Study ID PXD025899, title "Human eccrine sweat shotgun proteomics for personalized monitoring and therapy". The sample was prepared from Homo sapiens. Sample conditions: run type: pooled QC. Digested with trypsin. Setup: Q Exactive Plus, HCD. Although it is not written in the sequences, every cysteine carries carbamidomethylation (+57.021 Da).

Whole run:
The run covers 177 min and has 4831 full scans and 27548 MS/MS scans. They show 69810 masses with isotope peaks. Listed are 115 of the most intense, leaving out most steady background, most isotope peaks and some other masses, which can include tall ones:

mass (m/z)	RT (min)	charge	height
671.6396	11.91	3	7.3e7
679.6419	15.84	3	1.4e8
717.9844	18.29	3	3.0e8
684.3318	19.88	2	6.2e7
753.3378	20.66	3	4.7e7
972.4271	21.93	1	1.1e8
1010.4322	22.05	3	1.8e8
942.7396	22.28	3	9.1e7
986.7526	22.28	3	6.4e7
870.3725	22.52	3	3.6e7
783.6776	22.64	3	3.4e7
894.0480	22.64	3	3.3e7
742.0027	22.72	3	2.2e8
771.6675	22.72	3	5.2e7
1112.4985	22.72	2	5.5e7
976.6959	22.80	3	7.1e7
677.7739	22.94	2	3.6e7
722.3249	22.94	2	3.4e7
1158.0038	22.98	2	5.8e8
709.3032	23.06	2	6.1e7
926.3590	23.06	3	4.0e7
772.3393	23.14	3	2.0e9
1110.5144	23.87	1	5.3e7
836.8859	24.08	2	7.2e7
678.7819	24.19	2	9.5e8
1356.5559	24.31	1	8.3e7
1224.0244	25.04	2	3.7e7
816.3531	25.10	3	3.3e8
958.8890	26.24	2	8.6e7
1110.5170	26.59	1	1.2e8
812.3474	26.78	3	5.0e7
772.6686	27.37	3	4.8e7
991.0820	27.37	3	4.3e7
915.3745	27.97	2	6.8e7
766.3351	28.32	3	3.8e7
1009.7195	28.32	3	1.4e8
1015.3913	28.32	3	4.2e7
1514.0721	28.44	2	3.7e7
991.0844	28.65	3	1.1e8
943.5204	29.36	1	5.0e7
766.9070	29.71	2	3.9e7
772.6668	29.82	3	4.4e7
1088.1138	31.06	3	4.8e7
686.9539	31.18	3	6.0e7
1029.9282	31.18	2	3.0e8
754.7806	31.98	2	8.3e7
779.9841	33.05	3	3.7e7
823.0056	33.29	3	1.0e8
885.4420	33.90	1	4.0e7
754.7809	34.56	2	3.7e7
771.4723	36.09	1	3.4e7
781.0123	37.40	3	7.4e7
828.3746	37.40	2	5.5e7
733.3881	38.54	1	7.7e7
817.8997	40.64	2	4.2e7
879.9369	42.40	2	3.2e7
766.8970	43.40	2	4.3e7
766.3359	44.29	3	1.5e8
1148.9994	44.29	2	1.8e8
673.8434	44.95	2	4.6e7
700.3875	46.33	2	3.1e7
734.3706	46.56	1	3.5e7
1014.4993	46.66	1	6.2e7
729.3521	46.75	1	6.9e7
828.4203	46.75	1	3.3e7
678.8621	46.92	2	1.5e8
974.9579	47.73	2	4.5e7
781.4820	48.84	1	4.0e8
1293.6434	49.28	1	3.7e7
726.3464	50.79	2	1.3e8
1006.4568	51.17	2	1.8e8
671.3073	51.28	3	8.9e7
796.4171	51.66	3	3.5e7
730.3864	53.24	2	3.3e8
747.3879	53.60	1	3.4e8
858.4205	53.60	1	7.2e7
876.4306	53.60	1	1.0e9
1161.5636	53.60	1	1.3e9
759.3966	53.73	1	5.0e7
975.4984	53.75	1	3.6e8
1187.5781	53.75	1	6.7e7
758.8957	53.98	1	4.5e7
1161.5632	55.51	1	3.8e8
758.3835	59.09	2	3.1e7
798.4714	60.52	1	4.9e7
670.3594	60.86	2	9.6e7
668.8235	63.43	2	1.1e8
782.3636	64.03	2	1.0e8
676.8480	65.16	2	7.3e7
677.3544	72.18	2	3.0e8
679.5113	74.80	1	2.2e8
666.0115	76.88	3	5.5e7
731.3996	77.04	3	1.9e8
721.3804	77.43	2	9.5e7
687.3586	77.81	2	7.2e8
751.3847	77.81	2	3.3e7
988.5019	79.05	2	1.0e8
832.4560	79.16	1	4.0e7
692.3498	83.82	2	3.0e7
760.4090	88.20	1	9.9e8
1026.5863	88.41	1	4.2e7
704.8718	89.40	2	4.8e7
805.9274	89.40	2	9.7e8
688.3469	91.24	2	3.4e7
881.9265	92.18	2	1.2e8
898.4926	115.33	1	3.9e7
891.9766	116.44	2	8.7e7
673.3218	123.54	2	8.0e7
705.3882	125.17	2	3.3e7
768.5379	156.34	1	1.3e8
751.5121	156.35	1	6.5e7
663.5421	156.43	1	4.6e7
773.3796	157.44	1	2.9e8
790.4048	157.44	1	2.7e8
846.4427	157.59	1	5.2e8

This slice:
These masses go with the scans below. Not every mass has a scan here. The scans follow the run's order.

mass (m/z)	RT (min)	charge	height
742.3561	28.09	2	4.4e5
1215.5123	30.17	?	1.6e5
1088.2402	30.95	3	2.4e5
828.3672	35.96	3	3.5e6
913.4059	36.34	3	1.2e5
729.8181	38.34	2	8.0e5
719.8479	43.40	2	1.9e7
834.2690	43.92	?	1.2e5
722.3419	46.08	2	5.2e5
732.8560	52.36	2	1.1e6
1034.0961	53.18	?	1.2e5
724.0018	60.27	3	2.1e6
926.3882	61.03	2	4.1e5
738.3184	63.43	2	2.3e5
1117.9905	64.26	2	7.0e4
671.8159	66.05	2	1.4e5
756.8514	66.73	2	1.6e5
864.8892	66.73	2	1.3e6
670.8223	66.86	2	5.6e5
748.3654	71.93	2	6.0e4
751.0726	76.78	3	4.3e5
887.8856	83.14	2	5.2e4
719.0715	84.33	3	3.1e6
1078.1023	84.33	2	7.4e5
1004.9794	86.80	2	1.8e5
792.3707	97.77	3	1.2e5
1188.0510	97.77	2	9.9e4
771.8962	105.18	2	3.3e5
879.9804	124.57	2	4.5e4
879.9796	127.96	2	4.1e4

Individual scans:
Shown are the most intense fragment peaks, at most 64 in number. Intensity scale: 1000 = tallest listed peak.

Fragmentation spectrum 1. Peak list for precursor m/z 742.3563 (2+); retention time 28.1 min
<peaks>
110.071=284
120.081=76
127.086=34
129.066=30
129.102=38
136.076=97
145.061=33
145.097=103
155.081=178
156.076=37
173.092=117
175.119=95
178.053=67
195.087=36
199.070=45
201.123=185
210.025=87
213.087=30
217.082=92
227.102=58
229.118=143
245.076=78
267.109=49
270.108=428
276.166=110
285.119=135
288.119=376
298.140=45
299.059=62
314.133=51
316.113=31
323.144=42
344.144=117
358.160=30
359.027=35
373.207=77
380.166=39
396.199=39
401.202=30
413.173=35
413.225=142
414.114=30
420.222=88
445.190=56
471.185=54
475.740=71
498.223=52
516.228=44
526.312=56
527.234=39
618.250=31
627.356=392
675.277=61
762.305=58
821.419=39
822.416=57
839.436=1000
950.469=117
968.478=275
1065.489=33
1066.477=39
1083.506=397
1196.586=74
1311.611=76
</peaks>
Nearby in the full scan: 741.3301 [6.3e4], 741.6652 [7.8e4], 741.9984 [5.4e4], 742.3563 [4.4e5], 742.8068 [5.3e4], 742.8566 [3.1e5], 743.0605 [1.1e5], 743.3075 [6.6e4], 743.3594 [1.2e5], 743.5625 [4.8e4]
Top hit: ATDLDEPDTLHTR, 0.99
Ions assigned: 839.436 = y7 | 270.108 = b3-H2O | 1083.506 = y9 | 627.356 = y5 | 288.119 = b3 | 110.071 = Imm-H | 968.478 = y8 | 201.123 = int(DL-CO) | 155.081 = b2-H2O | 229.118 = int(DL) | 413.225 = y3 | 173.092 = b2 | 344.144 = int(DLD) | 950.469 = y8-H2O | 276.166 = y2 | 145.097 = a2 | 175.119 = y1 | 217.082 = int(TD) | 420.222 = y7++ | 245.076 = int(DE) | 373.207 = a4 | 1311.611 = y11 | 1196.586 = y10 | 475.740 = y8-H2O++ | 227.102 = int(EP) | 822.416 = y7-NH3 | 526.312 = y4 | 445.190 = int(TDLD) | 498.223 = b5-H2O | 314.133 = int(PDT) | 199.070 = int(TD-H2O) | 516.228 = b5 | 1066.477 = y9-NH3 | 396.199 = y3-NH3 | 821.419 = y7-H2O | 1065.489 = y9-H2O | 358.160 = int(LDE) | 213.087 = int(PD) | 401.202 = b4

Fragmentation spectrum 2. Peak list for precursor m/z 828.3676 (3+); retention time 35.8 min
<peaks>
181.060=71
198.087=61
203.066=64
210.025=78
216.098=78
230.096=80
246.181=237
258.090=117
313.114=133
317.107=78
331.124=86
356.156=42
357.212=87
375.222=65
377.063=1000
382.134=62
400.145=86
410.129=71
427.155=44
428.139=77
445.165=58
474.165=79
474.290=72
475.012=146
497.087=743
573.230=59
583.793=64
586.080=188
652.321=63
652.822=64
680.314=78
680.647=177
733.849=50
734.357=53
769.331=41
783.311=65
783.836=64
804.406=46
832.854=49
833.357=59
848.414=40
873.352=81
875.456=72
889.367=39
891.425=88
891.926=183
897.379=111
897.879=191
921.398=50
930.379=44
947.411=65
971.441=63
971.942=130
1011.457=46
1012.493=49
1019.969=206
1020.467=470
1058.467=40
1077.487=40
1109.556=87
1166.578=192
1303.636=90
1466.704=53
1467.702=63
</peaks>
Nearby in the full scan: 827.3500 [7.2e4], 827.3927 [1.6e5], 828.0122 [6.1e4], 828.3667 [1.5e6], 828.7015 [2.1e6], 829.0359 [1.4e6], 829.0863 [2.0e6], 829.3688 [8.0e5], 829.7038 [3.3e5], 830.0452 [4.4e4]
Top hit: GASDNPCSEVYHGPHANSEVEVK, 0.99
Ions assigned: 1020.467 = y18++ isotope | 246.181 = y2 | 1019.969 = y18++ | 1166.578 = y11 | 891.926 = y16++ isotope | 313.114 = b4-H2O | 971.942 = y17++ isotope | 1303.636 = y12 | 891.425 = y16++ | 1109.556 = y10 | 357.212 = y3-H2O | 331.124 = b4 | 474.165 = int(PCSE) | 216.098 = b3 | 317.107 = int(SDN) | 428.139 = b5-NH3 | 474.290 = y4 | 375.222 = y3 | 652.822 = y12++ isotope | 583.793 = y11++ | 652.321 = y12++ | 971.441 = y17++ | 1467.702 = y13 isotope | 198.087 = b3-H2O | 573.230 = int(PCSEV) | 445.165 = b5 | 734.357 = y13++ isotope | 1466.704 = y13 | 733.849 = y13++ | 1012.493 = y9 | 1011.457 = y18-NH3++ | 804.406 = y7 | 427.155 = b5-H2O

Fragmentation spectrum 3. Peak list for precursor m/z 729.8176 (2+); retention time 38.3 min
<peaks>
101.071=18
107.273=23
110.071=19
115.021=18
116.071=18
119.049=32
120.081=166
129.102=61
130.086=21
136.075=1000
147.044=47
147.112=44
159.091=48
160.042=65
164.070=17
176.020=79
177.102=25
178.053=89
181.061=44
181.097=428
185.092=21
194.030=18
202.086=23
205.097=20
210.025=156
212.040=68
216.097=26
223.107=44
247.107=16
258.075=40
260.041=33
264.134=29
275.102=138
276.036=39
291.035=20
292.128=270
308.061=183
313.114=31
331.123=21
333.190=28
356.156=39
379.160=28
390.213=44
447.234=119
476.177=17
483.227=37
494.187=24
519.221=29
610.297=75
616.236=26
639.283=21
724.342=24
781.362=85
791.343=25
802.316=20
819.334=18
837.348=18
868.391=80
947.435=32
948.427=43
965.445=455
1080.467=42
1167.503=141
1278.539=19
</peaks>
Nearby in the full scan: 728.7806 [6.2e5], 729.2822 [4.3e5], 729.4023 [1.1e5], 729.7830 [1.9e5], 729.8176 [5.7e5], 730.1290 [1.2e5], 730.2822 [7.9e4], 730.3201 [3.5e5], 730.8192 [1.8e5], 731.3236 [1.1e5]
Top hit: YQSDPSGNYGGWK, 0.99
Ions assigned: 136.075 = Imm-Y | 965.445 = y9 | 292.128 = b2 | 1167.503 = y11 | 275.102 = b2-NH3 | 447.234 = y4 | 781.362 = y7 | 868.391 = y8 | 610.297 = y5 | 129.102 = y1-H2O | 159.091 = Imm-W | 390.213 = y3 | 147.112 = y1 | 948.427 = y9-NH3 | 1080.467 = y10 | 356.156 = int(PSGN) | 483.227 = y9++ | 947.435 = y9-H2O | 313.114 = int(QSD-H2O) | 519.221 = int(PSGNY) | 264.134 = a2 | 379.160 = b3 | 333.190 = y2 | 216.097 = int(QS) | 724.342 = y6 | 494.187 = b4 | 130.086 = y1-NH3 | 639.283 = y12-H2O++ | 185.092 = int(PS) | 331.123 = int(QSD) | 1278.539 = y12-NH3 | 101.071 = Imm-Q | 476.177 = b4-H2O

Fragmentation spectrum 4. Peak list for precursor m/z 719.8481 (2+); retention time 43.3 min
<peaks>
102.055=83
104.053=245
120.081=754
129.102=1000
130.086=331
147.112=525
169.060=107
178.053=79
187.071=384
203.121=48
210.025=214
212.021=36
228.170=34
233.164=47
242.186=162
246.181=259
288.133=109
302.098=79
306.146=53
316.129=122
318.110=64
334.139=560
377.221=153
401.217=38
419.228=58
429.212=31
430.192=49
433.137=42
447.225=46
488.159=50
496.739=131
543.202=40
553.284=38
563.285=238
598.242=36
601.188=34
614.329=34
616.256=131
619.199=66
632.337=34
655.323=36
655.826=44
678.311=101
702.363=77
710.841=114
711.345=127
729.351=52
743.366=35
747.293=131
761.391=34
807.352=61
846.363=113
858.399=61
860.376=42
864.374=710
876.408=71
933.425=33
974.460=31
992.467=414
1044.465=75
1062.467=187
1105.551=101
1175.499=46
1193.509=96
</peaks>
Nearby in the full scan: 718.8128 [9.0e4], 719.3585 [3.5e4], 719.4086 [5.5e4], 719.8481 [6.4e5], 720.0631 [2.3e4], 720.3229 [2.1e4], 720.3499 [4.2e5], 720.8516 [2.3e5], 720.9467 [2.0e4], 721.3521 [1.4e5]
Top hit: EGFLKGEDGEMVK, 0.99
Ions assigned: 129.102 = y1-H2O | 120.081 = Imm-F | 864.374 = y8 | 334.139 = b3 | 147.112 = y1 | 992.467 = y9 | 187.071 = b2 | 130.086 = y1-NH3 | 246.181 = y2 | 104.053 = Imm-M | 563.285 = y5 | 1062.467 = b10 | 242.186 = int(LK) | 377.221 = y3 | 496.739 = y9++ | 711.345 = prec-H2O++ isotope | 316.129 = b3-H2O | 710.841 = prec-H2O++ | 846.363 = y8-H2O | 169.060 = b2-H2O | 678.311 = y6 | 1105.551 = y10 | 1193.509 = b11 | 102.055 = a1 | 302.098 = int(GED) | 1044.465 = b10-H2O | 876.408 = b8 | 318.110 = int(GEM) | 858.399 = b8-H2O | 807.352 = y7 | 419.228 = a4 | 306.146 = a3 | 430.192 = b8-NH3++ | 447.225 = b4 | 1175.499 = b11-H2O | 655.826 = y12++ isotope | 433.137 = int(DGEM) | 553.284 = y10++ | 655.323 = y12++ | 743.366 = b7-H2O | 228.170 = y2-H2O | 614.329 = b6-H2O | 632.337 = b6 | 933.425 = b9 | 429.212 = b4-H2O | 974.460 = y9-H2O

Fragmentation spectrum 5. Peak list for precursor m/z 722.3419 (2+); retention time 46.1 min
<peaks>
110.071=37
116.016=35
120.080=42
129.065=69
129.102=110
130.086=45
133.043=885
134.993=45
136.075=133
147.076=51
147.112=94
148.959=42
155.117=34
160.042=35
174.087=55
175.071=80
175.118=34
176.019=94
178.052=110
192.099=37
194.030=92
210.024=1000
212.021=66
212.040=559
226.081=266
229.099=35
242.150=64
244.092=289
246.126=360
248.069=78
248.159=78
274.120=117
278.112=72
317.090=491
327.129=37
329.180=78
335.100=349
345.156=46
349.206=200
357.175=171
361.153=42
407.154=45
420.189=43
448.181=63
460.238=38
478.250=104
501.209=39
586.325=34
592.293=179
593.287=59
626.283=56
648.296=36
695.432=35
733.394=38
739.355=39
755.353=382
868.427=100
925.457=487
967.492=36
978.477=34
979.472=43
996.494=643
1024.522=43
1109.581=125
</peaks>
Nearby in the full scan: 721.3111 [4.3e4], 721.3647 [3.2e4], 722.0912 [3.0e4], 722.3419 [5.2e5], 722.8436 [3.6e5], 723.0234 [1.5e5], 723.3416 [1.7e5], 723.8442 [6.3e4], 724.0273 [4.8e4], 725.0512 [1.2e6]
Top hit: SSCIAGIYNETTK, 0.99
Ions assigned: 133.043 = Imm-C(cam) | 996.494 = y9 | 317.090 = b3-H2O | 925.457 = y8 | 755.353 = y6 | 246.126 = int(CI-CO) | 335.100 = b3 | 244.092 = int(NE) | 226.081 = int(NE-H2O) | 349.206 = y3 | 592.293 = y5 | 136.075 = Imm-Y | 1109.581 = y10 | 274.120 = int(CI) | 129.102 = y1-H2O | 478.250 = y4 | 147.112 = y1 | 175.071 = b2 | 248.069 = int(SC) | 248.159 = y2 | 278.112 = int(YN) | 129.065 = int(AG) | 242.150 = int(IAG) | 448.181 = b4 | 147.076 = a2 | 345.156 = int(CIA) | 130.086 = y1-NH3 | 407.154 = int(YNE) | 979.472 = y9-NH3 | 420.189 = a4 | 361.153 = int(SCI) | 501.209 = b5-H2O | 460.238 = y4-H2O | 978.477 = y9-H2O

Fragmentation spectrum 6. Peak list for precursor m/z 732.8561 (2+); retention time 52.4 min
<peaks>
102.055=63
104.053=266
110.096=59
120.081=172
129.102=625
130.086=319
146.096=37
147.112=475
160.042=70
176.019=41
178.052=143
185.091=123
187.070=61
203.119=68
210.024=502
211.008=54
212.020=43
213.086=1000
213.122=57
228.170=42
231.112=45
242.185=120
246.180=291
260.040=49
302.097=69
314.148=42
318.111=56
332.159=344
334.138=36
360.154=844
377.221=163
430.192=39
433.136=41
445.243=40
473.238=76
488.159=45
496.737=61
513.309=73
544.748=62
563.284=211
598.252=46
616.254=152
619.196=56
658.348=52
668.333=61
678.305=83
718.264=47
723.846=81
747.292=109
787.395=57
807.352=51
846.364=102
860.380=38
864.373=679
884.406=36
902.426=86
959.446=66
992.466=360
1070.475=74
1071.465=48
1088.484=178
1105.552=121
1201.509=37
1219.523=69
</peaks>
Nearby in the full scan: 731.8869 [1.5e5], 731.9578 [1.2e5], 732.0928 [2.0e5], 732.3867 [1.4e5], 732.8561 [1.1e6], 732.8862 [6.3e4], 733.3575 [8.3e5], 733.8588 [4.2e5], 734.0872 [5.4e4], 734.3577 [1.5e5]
Against scan 4, the neutral mass is about 26.02 Da heavier. The peaks in common include scan 4's y3, y5, y6, y7, y8, y9, y9++ and y10. Moved by the same mass: scan 4's b2 to 213.086, b3 to 360.154, b4 to 473.238, b6 to 658.348, b8 to 902.426.
Top hit: (+26)-EGFLKGEDGEMVK, 0.80; or none of these, 0.20
Ions assigned: 213.086 = b2 | 360.154 = b3 | 864.373 = y8 | 129.102 = y1-H2O | 147.112 = y1 | 992.466 = y9 | 332.159 = a3 | 130.086 = y1-NH3 | 246.180 = y2 | 104.053 = Imm-M | 563.284 = y5 | 1088.484 = b10 | 120.081 = Imm-F | 377.221 = y3 | 185.091 = a2 | 1105.552 = y10 | 242.185 = int(LK) | 846.364 = y8-H2O | 902.426 = b8 | 678.305 = y6 | 723.846 = prec-H2O++ | 473.238 = b4 | 1070.475 = b10-H2O | 1219.523 = b11 | 302.097 = int(GED) | 959.446 = b9 | 102.055 = Imm-E | 544.748 = b10++ | 496.737 = y9++ | 187.070 = int(GE) | 787.395 = b7 | 318.111 = int(GEM) | 658.348 = b6 | 807.352 = y7 | 1071.465 = b10-NH3 | 228.170 = y2-H2O | 433.136 = int(DGEM) | 445.243 = a4 | 430.192 = int(KGED) | 1201.509 = b11-H2O | 884.406 = b8-H2O

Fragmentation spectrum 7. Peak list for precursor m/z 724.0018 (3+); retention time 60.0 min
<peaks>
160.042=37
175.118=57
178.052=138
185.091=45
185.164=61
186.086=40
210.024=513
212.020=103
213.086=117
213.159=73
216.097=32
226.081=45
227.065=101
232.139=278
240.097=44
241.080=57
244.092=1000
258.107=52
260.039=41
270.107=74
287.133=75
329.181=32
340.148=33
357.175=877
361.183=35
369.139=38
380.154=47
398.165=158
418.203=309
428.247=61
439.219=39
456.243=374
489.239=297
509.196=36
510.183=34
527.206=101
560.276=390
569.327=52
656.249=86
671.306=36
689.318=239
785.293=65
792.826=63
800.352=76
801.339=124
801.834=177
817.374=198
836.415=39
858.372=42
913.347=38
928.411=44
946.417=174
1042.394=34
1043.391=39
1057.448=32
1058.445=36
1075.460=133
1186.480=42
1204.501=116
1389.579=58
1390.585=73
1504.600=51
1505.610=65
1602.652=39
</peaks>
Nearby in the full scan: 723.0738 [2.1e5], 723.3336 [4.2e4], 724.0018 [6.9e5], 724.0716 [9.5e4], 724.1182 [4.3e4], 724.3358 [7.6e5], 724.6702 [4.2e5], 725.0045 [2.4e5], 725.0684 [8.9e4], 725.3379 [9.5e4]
Top hit: DQLVIPDGQEEEQEAAGEGR, 0.99
Ions assigned: 244.092 = b2 | 357.175 = b3 | 560.276 = y6 | 456.243 = b4 | 418.203 = y4 | 489.239 = y5 | 232.139 = y2 | 689.318 = y7 | 817.374 = y8 | 801.834 = y15++ isotope | 946.417 = y9 | 398.165 = int(PDGQ) | 1075.460 = y10 | 801.339 = y15++ | 213.086 = int(PD) | 1204.501 = y11 | 527.206 = int(PDGQE) | 227.065 = b2-NH3 | 656.249 = int(PDGQEE) | 800.352 = y8-NH3 | 270.107 = int(PDG) | 213.159 = int(LV) | 1390.585 = y13 isotope | 1505.610 = y14 isotope | 792.826 = y15-NH3++ | 185.164 = int(LV-CO) | 428.247 = a4 | 1389.579 = y13 | 175.118 = y1 | 258.107 = int(QE) | 569.327 = b5 | 1504.600 = y14 | 185.091 = int(PD-CO) | 226.081 = b2-H2O | 928.411 = y9-H2O | 240.097 = int(QE-H2O) | 186.086 = int(GQ) | 439.219 = b4-NH3 | 671.306 = y7-H2O | 1058.445 = y10-H2O isotope | 361.183 = y3 | 340.148 = b3-NH3 | 329.181 = a3 | 1057.448 = y10-H2O | 216.097 = a2

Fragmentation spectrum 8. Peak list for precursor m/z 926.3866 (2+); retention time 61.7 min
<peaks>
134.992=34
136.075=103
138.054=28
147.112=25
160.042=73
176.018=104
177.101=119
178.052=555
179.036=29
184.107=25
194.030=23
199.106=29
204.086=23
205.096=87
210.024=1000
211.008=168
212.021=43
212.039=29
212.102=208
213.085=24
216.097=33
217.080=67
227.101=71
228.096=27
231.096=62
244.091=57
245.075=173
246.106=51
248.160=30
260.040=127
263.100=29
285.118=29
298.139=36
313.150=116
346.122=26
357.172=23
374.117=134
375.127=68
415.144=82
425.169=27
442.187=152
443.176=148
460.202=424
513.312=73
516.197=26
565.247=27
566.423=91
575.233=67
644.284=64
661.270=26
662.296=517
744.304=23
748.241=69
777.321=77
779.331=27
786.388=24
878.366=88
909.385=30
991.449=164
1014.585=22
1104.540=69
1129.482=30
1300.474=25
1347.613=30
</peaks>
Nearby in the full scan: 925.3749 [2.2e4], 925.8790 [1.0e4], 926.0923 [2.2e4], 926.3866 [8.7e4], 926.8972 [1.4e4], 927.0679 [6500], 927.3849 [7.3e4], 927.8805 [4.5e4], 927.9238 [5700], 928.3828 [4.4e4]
Top hit: DEEMNEILTDPSDDTK, 0.90
Ions assigned: 662.296 = y6 | 460.202 = y4-H2O | 245.075 = b2 | 991.449 = y9 | 374.117 = b3 | 878.366 = y8 | 415.144 = int(DPSD) | 777.321 = y7 | 748.241 = b6 | 1104.540 = y10 | 217.080 = a2 | 644.284 = y6-H2O | 1347.613 = y12 | 248.160 = y2 | 565.247 = y5 | 346.122 = a3 | 147.112 = y1 | 357.172 = int(NEI)

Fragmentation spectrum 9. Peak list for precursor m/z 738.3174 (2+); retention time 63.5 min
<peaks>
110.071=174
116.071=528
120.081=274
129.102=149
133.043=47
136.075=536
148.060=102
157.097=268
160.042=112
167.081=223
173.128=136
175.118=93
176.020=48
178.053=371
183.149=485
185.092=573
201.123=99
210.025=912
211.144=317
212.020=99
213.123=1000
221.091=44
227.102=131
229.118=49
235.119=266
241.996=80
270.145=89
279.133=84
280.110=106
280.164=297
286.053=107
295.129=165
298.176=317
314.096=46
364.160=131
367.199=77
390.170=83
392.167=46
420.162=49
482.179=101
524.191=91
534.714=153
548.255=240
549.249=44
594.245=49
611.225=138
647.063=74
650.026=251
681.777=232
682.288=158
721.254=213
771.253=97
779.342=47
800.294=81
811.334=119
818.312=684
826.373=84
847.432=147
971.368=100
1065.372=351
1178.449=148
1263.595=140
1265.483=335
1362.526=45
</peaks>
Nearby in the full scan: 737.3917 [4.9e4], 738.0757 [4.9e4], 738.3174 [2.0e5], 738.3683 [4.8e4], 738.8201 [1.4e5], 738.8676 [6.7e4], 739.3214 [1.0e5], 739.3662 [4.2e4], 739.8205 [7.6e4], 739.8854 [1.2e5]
Top hit: LPSISCPHECFE, 0.99
Ions assigned: 818.312 = y6 | 183.149 = a2 | 1065.372 = y8 | 1265.483 = y10 | 211.144 = b2 | 298.176 = b3 | 280.164 = b3-H2O | 120.081 = Imm-F | 681.777 = y11++ | 721.254 = y5 | 110.071 = Imm-H | 295.129 = y2 | 1178.449 = y9 | 364.160 = int(PHE) | 148.060 = y1 | 482.179 = int(SCPH) | 524.191 = y8-H2O++ | 800.294 = y6-H2O | 133.043 = Imm-C(cam) | 1362.526 = y11

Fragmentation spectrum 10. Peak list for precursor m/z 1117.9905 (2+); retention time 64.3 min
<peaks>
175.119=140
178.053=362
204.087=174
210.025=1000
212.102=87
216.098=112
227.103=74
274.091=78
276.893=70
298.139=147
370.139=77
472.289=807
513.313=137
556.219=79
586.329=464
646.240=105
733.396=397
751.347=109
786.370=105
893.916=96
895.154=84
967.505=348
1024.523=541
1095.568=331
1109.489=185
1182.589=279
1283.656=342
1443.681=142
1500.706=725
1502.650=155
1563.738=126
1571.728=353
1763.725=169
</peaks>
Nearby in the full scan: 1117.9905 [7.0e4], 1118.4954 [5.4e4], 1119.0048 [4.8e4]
Top hit: EFGDNTAGCTSAGPHFNPLSR, 0.90
Ions assigned: 472.289 = y4 | 1500.706 = y14 | 1024.523 = y9 | 586.329 = y5 | 733.396 = y6 | 1571.728 = y15 | 967.505 = y8 | 1283.656 = y12 | 1095.568 = y10 | 1182.589 = y11 | 1109.489 = prec-NH3++ | 1763.725 = b17 | 1443.681 = y13 | 175.119 = y1 | 216.098 = int(NT) | 646.240 = b6-H2O | 786.370 = y15++ | 893.916 = y17++ | 212.102 = int(NP)

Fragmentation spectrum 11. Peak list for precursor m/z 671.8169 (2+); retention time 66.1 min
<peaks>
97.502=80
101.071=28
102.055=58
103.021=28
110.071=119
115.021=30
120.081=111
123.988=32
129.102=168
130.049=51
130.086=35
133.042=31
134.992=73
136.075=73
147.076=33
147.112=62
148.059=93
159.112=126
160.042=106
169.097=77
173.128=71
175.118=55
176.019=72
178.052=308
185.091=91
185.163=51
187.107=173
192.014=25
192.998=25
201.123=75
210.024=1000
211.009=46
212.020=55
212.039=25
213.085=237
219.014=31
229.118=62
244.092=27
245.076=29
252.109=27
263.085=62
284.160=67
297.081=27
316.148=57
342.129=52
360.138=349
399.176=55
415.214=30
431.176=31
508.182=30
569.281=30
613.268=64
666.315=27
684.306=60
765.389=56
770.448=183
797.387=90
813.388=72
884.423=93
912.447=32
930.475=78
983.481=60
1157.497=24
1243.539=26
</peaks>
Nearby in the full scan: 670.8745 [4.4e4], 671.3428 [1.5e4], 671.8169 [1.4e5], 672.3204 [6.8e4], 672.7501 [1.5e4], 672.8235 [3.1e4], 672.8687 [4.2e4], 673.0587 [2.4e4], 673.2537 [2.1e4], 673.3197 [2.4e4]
Top hit: VSLDVNHFAPDE, 0.99
Ions assigned: 360.138 = y3 | 187.107 = b2 | 159.112 = a2 | 110.071 = Imm-H | 120.081 = Imm-F | 148.059 = y1 | 169.097 = b2-H2O | 613.268 = y11-H2O++ | 263.085 = y2 | 983.481 = b9 | 102.055 = Imm-E | 316.148 = int(SLD) | 765.389 = b7 | 399.176 = int(NHF) | 342.129 = y3-H2O | 130.049 = y1-H2O | 912.447 = b8 | 431.176 = y4 | 415.214 = b4 | 245.076 = y2-H2O | 1243.539 = y11

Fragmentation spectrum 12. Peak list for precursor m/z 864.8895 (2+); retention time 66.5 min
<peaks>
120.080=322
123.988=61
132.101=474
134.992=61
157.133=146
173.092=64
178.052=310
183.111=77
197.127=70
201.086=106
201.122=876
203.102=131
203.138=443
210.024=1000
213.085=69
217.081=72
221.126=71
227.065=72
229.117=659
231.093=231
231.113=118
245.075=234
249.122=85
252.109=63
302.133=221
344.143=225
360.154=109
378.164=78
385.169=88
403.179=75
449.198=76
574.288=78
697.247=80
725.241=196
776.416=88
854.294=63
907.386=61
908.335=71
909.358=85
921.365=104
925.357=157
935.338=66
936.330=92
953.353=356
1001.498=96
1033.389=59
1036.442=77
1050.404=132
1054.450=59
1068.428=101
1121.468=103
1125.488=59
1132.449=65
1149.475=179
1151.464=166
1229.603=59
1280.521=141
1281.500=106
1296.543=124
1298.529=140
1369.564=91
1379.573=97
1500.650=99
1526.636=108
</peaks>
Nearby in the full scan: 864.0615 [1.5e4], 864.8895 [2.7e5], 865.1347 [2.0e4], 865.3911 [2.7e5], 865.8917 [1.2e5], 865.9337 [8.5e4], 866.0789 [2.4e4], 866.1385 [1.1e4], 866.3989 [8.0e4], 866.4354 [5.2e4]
Top hit: VEDENDNHPVFTEAI, 0.99
Ions assigned: 201.122 = a2 | 229.117 = b2 | 132.101 = y1 | 203.138 = y2 | 953.353 = b8 | 120.080 = Imm-F | 245.075 = int(ED) | 344.143 = b3 | 302.133 = int(TEA) | 1149.475 = b10 | 925.357 = a8 | 1050.404 = b9 | 1296.543 = b11 | 231.113 = int(FT-H2O) | 360.154 = int(FTE-H2O) | 1526.636 = b13 | 201.086 = int(EA) | 1500.650 = y13 | 1379.573 = b12-H2O | 936.330 = b8-NH3 | 776.416 = y7 | 249.122 = int(FT) | 378.164 = int(FTE) | 574.288 = int(PVFTE) | 449.198 = int(FTEA) | 217.081 = int(ED-CO) | 227.065 = int(ED-H2O) | 221.126 = int(FT-CO) | 197.127 = int(PV) | 935.338 = b8-H2O | 1132.449 = b10-NH3 | 173.092 = int(EA-CO) | 252.109 = int(NH) | 1033.389 = b9-NH3

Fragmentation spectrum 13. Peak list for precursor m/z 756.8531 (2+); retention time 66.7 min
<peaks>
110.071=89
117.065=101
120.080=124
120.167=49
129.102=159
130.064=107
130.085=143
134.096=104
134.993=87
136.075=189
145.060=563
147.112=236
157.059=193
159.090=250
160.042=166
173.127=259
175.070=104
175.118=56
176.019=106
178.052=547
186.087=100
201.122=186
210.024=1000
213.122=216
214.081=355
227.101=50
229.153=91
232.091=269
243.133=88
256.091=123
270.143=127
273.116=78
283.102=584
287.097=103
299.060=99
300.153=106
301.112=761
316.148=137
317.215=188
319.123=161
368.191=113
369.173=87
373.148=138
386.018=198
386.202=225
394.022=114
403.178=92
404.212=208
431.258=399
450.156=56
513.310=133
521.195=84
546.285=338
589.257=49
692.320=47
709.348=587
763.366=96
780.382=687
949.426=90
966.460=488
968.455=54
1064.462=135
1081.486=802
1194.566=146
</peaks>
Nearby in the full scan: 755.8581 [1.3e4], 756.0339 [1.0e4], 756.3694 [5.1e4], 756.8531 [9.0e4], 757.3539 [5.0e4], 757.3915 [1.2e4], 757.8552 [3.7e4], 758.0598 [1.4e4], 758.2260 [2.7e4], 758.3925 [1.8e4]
Top hit: SGSSIDWAYDNGIK, 0.99
Ions assigned: 1081.486 = y9 | 301.112 = b4-H2O | 780.382 = y7 | 709.348 = y6 | 145.060 = b2 | 966.460 = y8 | 431.258 = y4 | 214.081 = b3-H2O | 546.285 = y5 | 232.091 = b3 | 173.127 = int(SI-CO) | 159.090 = Imm-W | 147.112 = y1 | 157.059 = int(SS-H2O) | 136.075 = Imm-Y | 317.215 = y3 | 201.122 = int(SI) | 319.123 = b4 | 129.102 = y1-H2O | 1194.566 = y10 | 130.085 = y1-NH3 | 373.148 = int(DWA) | 316.148 = int(SID) | 1064.462 = y9-NH3 | 175.070 = int(SS) | 287.097 = int(DNG) | 117.065 = a2 | 763.366 = y7-NH3 | 403.178 = int(SSID) | 949.426 = y8-NH3 | 450.156 = int(YDNG) | 692.320 = y6-NH3

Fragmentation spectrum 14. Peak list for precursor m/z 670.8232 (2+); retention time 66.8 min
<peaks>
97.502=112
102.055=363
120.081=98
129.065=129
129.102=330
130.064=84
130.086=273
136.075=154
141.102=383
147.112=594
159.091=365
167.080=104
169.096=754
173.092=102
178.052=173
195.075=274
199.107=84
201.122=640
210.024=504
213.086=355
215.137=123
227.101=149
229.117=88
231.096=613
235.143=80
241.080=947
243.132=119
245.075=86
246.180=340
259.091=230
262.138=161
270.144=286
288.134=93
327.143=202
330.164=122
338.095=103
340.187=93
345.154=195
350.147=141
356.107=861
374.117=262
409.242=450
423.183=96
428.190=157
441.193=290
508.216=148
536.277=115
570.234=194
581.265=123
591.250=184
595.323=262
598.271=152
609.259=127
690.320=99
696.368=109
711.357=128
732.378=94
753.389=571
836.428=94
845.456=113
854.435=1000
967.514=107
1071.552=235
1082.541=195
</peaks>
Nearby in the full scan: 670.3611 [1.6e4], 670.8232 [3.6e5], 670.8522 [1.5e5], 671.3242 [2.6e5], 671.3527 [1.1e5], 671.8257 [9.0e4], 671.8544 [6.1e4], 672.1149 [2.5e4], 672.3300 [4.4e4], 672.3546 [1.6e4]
Top hit: EEDITGTWYVK, 0.99
Ions assigned: 854.435 = y7 | 241.080 = b2-H2O | 356.107 = b3-H2O | 201.122 = int(DI-CO) | 231.096 = a2 | 147.112 = y1 | 753.389 = y6 | 409.242 = y3 | 159.091 = Imm-W | 102.055 = a1 | 246.180 = y2 | 129.102 = y1-H2O | 130.086 = y1-NH3 | 595.323 = y4 | 374.117 = b3 | 259.091 = b2 | 327.143 = int(GTW-H2O) | 345.154 = int(GTW) | 1082.541 = y9 | 570.234 = b5-H2O | 136.075 = Imm-Y | 508.216 = int(GTWY) | 350.147 = int(WY) | 215.137 = int(IT) | 330.164 = int(DIT) | 696.368 = y5 | 967.514 = y8 | 836.428 = y7-H2O | 288.134 = int(TW) | 229.117 = int(DI) | 245.075 = int(ED)

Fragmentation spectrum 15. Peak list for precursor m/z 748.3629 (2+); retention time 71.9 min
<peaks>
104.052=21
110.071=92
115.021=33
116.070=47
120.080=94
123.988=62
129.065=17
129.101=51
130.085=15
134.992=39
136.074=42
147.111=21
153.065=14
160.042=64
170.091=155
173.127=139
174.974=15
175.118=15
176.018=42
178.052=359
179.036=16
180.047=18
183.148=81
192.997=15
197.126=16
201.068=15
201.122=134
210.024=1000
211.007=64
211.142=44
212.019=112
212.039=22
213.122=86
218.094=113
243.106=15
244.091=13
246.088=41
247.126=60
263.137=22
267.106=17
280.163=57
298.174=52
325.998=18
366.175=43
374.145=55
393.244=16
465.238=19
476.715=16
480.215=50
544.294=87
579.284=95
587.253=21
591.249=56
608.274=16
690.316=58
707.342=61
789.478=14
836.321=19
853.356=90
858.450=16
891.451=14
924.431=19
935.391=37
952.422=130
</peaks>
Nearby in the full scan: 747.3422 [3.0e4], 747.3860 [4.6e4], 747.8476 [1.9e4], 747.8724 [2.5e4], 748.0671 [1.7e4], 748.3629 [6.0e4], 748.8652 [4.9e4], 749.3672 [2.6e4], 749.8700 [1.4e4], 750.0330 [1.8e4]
Top hit: NMQNVEHVPLSLD, 0.99
Ions assigned: 952.422 = b8 | 218.094 = a2 | 110.071 = Imm-H | 853.356 = b7 | 544.294 = y5 | 247.126 = y2 | 374.145 = b3 | 246.088 = b2 | 935.391 = b8-NH3 | 104.052 = Imm-M | 587.253 = b5 | 836.321 = b7-NH3 | 924.431 = a8 | 476.715 = b8++ | 891.451 = y8-H2O

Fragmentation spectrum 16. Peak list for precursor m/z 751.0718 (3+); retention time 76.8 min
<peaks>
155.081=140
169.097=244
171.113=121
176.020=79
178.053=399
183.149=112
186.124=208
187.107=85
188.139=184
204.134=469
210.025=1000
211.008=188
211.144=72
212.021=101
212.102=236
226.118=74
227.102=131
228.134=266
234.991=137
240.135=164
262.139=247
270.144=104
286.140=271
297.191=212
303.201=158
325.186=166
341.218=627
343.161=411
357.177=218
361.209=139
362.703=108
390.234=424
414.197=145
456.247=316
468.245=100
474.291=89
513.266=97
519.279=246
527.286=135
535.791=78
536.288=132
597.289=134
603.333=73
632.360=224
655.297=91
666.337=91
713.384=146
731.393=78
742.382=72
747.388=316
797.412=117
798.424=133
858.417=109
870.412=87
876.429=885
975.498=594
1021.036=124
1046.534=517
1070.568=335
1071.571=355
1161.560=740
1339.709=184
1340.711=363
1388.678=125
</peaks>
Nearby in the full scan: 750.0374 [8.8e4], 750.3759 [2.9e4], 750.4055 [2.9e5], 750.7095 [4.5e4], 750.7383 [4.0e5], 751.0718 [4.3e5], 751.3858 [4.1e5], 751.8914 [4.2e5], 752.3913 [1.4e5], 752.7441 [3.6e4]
Top hit: none found

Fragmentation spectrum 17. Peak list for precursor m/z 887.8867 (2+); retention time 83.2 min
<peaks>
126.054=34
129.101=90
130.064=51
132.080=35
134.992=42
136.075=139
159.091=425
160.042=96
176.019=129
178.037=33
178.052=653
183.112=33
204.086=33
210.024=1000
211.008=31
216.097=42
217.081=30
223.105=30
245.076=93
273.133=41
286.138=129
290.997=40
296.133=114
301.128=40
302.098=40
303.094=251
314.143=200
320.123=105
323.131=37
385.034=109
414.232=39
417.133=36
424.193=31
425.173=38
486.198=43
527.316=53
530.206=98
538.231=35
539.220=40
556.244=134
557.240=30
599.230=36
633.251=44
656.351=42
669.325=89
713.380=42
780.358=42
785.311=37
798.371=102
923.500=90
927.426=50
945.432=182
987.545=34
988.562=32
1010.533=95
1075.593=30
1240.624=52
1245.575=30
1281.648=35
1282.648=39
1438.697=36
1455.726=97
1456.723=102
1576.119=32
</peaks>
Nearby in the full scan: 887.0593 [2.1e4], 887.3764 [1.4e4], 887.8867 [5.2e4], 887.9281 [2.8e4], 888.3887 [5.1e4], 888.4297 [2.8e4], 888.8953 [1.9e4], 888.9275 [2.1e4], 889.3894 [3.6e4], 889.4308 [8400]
Top hit: LGDEDNWFEINQHTG, 0.99
Ions assigned: 159.091 = Imm-W | 314.143 = y3 | 945.432 = y8 | 556.244 = y5 | 286.138 = b3 | 296.133 = y3-H2O | 798.371 = y7 | 530.206 = b5 | 669.325 = y6 | 927.426 = y8-H2O | 780.358 = y7-H2O | 539.220 = y5-NH3 | 302.098 = int(GDE) | 425.173 = y4-NH3 | 538.231 = y5-H2O | 424.193 = y4-H2O | 1245.575 = y10

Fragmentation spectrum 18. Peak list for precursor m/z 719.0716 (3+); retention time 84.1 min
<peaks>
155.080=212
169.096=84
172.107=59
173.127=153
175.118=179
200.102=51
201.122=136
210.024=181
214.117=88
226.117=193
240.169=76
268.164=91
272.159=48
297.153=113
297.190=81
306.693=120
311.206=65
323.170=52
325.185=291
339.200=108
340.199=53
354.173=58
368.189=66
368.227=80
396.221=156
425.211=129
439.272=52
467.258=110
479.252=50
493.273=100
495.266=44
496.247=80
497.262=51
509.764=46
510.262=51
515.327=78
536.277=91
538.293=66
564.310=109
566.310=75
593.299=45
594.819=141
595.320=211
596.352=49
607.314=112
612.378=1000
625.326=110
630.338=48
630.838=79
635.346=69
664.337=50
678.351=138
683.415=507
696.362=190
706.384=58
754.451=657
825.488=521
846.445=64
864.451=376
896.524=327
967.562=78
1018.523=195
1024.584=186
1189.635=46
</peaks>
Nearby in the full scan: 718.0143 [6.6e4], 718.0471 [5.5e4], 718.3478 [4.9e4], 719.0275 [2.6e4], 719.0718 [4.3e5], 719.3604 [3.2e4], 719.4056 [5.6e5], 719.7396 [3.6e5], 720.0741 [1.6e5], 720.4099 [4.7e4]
Top hit: SLAGPAGAAPAPGLGAAAAAPGALVR, 0.99
Ions assigned: 612.378 = y6 | 754.451 = y8 | 825.488 = y9 | 683.415 = y7 | 864.451 = b11 | 896.524 = y10 | 325.185 = int(PGLG) | 155.080 = int(GP) | 1018.523 = b13 | 226.117 = int(AGP) | 696.362 = b9 | 1024.584 = y12 | 175.118 = y1 | 396.221 = int(PGLGA) | 173.127 = a2 | 678.351 = b9-H2O | 201.122 = b2 | 306.693 = y6++ | 297.153 = int(AGPA) | 607.314 = b8-H2O | 467.258 = int(PGLGAA) | 625.326 = b8 | 339.200 = int(LAGP) | 493.273 = int(PAPGLG) | 536.277 = b7-H2O | 268.164 = int(PGL) | 214.117 = int(AAA) | 169.096 = int(PA) | 515.327 = y5 | 967.562 = y11 | 368.189 = int(PAGAA) | 846.445 = b11-H2O | 323.170 = int(PAPG) | 200.102 = int(AGA) | 479.252 = b6-H2O | 272.159 = b3

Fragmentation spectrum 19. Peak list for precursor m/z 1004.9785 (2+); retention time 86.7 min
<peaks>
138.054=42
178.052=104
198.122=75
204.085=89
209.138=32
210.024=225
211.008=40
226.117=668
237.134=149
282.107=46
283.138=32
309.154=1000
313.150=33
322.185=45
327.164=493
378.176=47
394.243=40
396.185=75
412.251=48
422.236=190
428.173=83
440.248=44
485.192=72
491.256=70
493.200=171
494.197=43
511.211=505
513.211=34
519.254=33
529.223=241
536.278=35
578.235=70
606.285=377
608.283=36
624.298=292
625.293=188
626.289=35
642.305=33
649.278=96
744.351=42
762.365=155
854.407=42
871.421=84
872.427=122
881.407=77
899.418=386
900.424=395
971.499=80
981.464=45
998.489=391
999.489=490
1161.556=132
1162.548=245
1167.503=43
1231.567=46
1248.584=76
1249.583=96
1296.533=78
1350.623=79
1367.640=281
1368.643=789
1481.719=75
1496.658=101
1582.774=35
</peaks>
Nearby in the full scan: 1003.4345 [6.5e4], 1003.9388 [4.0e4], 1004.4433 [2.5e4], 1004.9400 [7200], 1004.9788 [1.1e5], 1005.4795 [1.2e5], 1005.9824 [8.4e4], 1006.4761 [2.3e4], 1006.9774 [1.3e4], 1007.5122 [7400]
Top hit: DSPQTIPTYTDALHVYST, 0.60; or none of these, 0.40
Ions assigned: 309.154 = int(PQT-H2O) | 511.211 = b5-H2O | 327.164 = int(PQT) | 606.285 = y5 | 624.298 = b6-H2O | 1367.640 = y12 | 529.223 = b5 | 649.278 = int(PTYTDA) | 428.173 = b4 | 282.107 = b3-H2O | 322.185 = int(ALH) | 440.248 = int(PQTI) | 642.305 = b6 | 313.150 = int(SPQ)

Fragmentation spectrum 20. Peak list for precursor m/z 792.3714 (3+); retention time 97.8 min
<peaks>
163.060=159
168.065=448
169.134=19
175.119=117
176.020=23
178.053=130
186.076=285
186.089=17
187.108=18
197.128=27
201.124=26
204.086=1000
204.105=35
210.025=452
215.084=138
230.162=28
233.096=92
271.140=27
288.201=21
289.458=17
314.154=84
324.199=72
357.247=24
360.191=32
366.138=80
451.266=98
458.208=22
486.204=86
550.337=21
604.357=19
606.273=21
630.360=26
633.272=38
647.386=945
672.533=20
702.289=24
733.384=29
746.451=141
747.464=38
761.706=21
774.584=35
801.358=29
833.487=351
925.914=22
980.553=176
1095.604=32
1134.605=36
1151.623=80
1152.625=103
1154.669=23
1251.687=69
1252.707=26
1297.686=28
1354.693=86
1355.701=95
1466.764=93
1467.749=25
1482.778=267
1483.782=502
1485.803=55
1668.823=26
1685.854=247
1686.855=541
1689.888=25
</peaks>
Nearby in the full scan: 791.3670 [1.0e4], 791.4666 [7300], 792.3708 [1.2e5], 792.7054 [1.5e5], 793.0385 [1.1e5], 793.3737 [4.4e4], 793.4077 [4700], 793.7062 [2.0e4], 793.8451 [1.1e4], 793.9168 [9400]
Top hit: MTVGN(HexNAc2Hex3)FSVPVYIR, 0.90
Ions assigned: 204.086 = HexNAc oxonium | 647.386 = y5 | 168.065 = HexNAc-2H2O oxonium | 833.487 = y7 | 186.076 = HexNAc-H2O oxonium | 1482.778 = Y0 | 1685.854 = Y1 | 980.553 = y8 | 746.451 = y6 | 215.084 = b2-H2O | 175.119 = y1 | 1152.625 = y10 isotope | 451.266 = y3 | 233.096 = b2 | 486.204 = b5-NH3 | 314.154 = b3-H2O | 366.138 = HexHexNAc oxonium | 1151.623 = y10 | 324.199 = y5++ | 633.272 = b6-NH3 | 1134.605 = y10-NH3 | 360.191 = int(PVY) | 197.128 = int(VP) | 271.140 = int(VGN) | 630.360 = y5-NH3 | 201.124 = int(TV) | 550.337 = y4 | 288.201 = y2 | 169.134 = int(VP-CO) | 187.108 = int(SV)

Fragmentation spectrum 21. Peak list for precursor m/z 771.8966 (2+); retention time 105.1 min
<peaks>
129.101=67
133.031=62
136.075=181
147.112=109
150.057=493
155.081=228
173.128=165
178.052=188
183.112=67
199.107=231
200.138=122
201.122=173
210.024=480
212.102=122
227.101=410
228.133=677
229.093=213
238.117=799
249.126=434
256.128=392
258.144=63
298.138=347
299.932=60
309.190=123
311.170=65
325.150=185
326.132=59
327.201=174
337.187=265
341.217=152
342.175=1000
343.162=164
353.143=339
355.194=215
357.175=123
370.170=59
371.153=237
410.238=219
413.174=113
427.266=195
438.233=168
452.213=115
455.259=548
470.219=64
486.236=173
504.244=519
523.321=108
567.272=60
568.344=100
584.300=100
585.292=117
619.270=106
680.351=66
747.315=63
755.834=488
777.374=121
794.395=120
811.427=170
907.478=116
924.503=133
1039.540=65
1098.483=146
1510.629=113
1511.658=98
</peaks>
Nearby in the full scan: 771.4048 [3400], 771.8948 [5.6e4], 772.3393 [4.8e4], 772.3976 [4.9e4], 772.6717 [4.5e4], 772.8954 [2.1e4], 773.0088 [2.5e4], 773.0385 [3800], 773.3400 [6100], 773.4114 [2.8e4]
Top hit: INNLIENIDPGTVM, 0.99
Ions assigned: 342.175 = b3 | 238.117 = int(PGT-H2O) | 228.133 = b2 | 455.259 = b4 | 504.244 = y5 | 150.057 = y1 | 249.126 = y2 | 256.128 = int(PGT) | 371.153 = int(DPGT) | 355.194 = int(PGTV) | 427.266 = a4 | 325.150 = b3-NH3 | 486.236 = y5-H2O | 811.427 = b7 | 438.233 = b4-NH3 | 343.162 = int(NID) | 341.217 = int(NLI) | 924.503 = b8 | 357.175 = int(IEN) | 200.138 = a2 | 794.395 = b7-NH3 | 907.478 = b8-NH3 | 619.270 = y6 | 568.344 = b5 | 680.351 = b6-NH3 | 1039.540 = b9 | 258.144 = int(GTV)

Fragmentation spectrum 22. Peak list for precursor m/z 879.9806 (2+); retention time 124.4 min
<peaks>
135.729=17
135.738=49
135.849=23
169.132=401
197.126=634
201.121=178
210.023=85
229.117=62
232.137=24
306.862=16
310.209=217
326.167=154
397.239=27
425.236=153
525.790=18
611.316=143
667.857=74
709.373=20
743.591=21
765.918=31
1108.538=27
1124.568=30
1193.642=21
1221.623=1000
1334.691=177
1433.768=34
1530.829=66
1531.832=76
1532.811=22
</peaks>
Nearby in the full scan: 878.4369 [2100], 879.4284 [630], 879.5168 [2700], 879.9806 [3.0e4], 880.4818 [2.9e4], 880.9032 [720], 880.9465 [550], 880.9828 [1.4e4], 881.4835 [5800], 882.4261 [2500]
Top hit: DIPVLPKWVGDLPN(-nh3)GR, 0.35; or none of these, 0.65
Ions assigned: 1221.623 = y11 | 197.126 = int(PV) | 169.132 = int(PV-CO) | 310.209 = int(IPV) | 201.121 = a2 | 1334.691 = y12 | 326.167 = b3 | 425.236 = b4 | 611.316 = y11++ | 1531.832 = y14 isotope | 667.857 = y12++ | 1530.829 = y14 | 229.117 = b2 | 1433.768 = y13 | 765.918 = y14++ | 1124.568 = y10 | 397.239 = a4 | 232.137 = y2

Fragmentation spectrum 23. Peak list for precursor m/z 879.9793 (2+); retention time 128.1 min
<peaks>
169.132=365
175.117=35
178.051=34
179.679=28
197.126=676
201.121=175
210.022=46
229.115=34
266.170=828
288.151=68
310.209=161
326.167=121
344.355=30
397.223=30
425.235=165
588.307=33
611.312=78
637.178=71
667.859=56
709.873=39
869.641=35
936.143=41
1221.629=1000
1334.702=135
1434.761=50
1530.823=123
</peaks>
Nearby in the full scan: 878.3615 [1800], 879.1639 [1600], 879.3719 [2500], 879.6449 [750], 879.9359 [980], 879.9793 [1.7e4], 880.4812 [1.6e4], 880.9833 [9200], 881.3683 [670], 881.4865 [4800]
Top hit: DIPVLPKWVGDLPN(-nh3)GR, 0.35; or none of these, 0.65
Ions assigned: 1221.629 = y11 | 197.126 = int(PV) | 169.132 = int(PV-CO) | 201.121 = a2 | 425.235 = b4 | 310.209 = int(IPV) | 1334.702 = y12 | 1530.823 = y14 | 326.167 = b3 | 611.312 = y11++ | 667.859 = y12++ | 175.117 = y1 | 229.115 = b2

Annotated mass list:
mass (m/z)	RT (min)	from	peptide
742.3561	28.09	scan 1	ATDLDEPDTLHTR
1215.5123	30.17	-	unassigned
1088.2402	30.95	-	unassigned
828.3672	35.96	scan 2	GASDNPCSEVYHGPHANSEVEVK
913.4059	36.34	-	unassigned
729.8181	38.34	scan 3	YQSDPSGNYGGWK
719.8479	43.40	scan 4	EGFLKGEDGEMVK
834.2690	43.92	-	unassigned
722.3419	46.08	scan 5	SSCIAGIYNETTK
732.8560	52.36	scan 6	(+26)-EGFLKGEDGEMVK (uncertain)
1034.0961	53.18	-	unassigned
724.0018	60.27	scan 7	DQLVIPDGQEEEQEAAGEGR
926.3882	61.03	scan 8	DEEMNEILTDPSDDTK
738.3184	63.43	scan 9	LPSISCPHECFE
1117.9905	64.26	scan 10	EFGDNTAGCTSAGPHFNPLSR
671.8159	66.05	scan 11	VSLDVNHFAPDE
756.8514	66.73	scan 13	SGSSIDWAYDNGIK
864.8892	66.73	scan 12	VEDENDNHPVFTEAI
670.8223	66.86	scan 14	EEDITGTWYVK
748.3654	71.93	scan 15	NMQNVEHVPLSLD
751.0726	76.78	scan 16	unassigned
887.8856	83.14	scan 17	LGDEDNWFEINQHTG
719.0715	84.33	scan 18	SLAGPAGAAPAPGLGAAAAAPGALVR
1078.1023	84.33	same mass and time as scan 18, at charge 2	SLAGPAGAAPAPGLGAAAAAPGALVR
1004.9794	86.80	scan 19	DSPQTIPTYTDALHVYST (uncertain)
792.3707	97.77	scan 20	MTVGN(HexNAc2Hex3)FSVPVYIR
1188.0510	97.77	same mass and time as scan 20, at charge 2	MTVGN(HexNAc2Hex3)FSVPVYIR
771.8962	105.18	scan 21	INNLIENIDPGTVM
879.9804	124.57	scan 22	DIPVLPKWVGDLPN(-nh3)GR (only a guess)
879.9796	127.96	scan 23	DIPVLPKWVGDLPN(-nh3)GR (only a guess)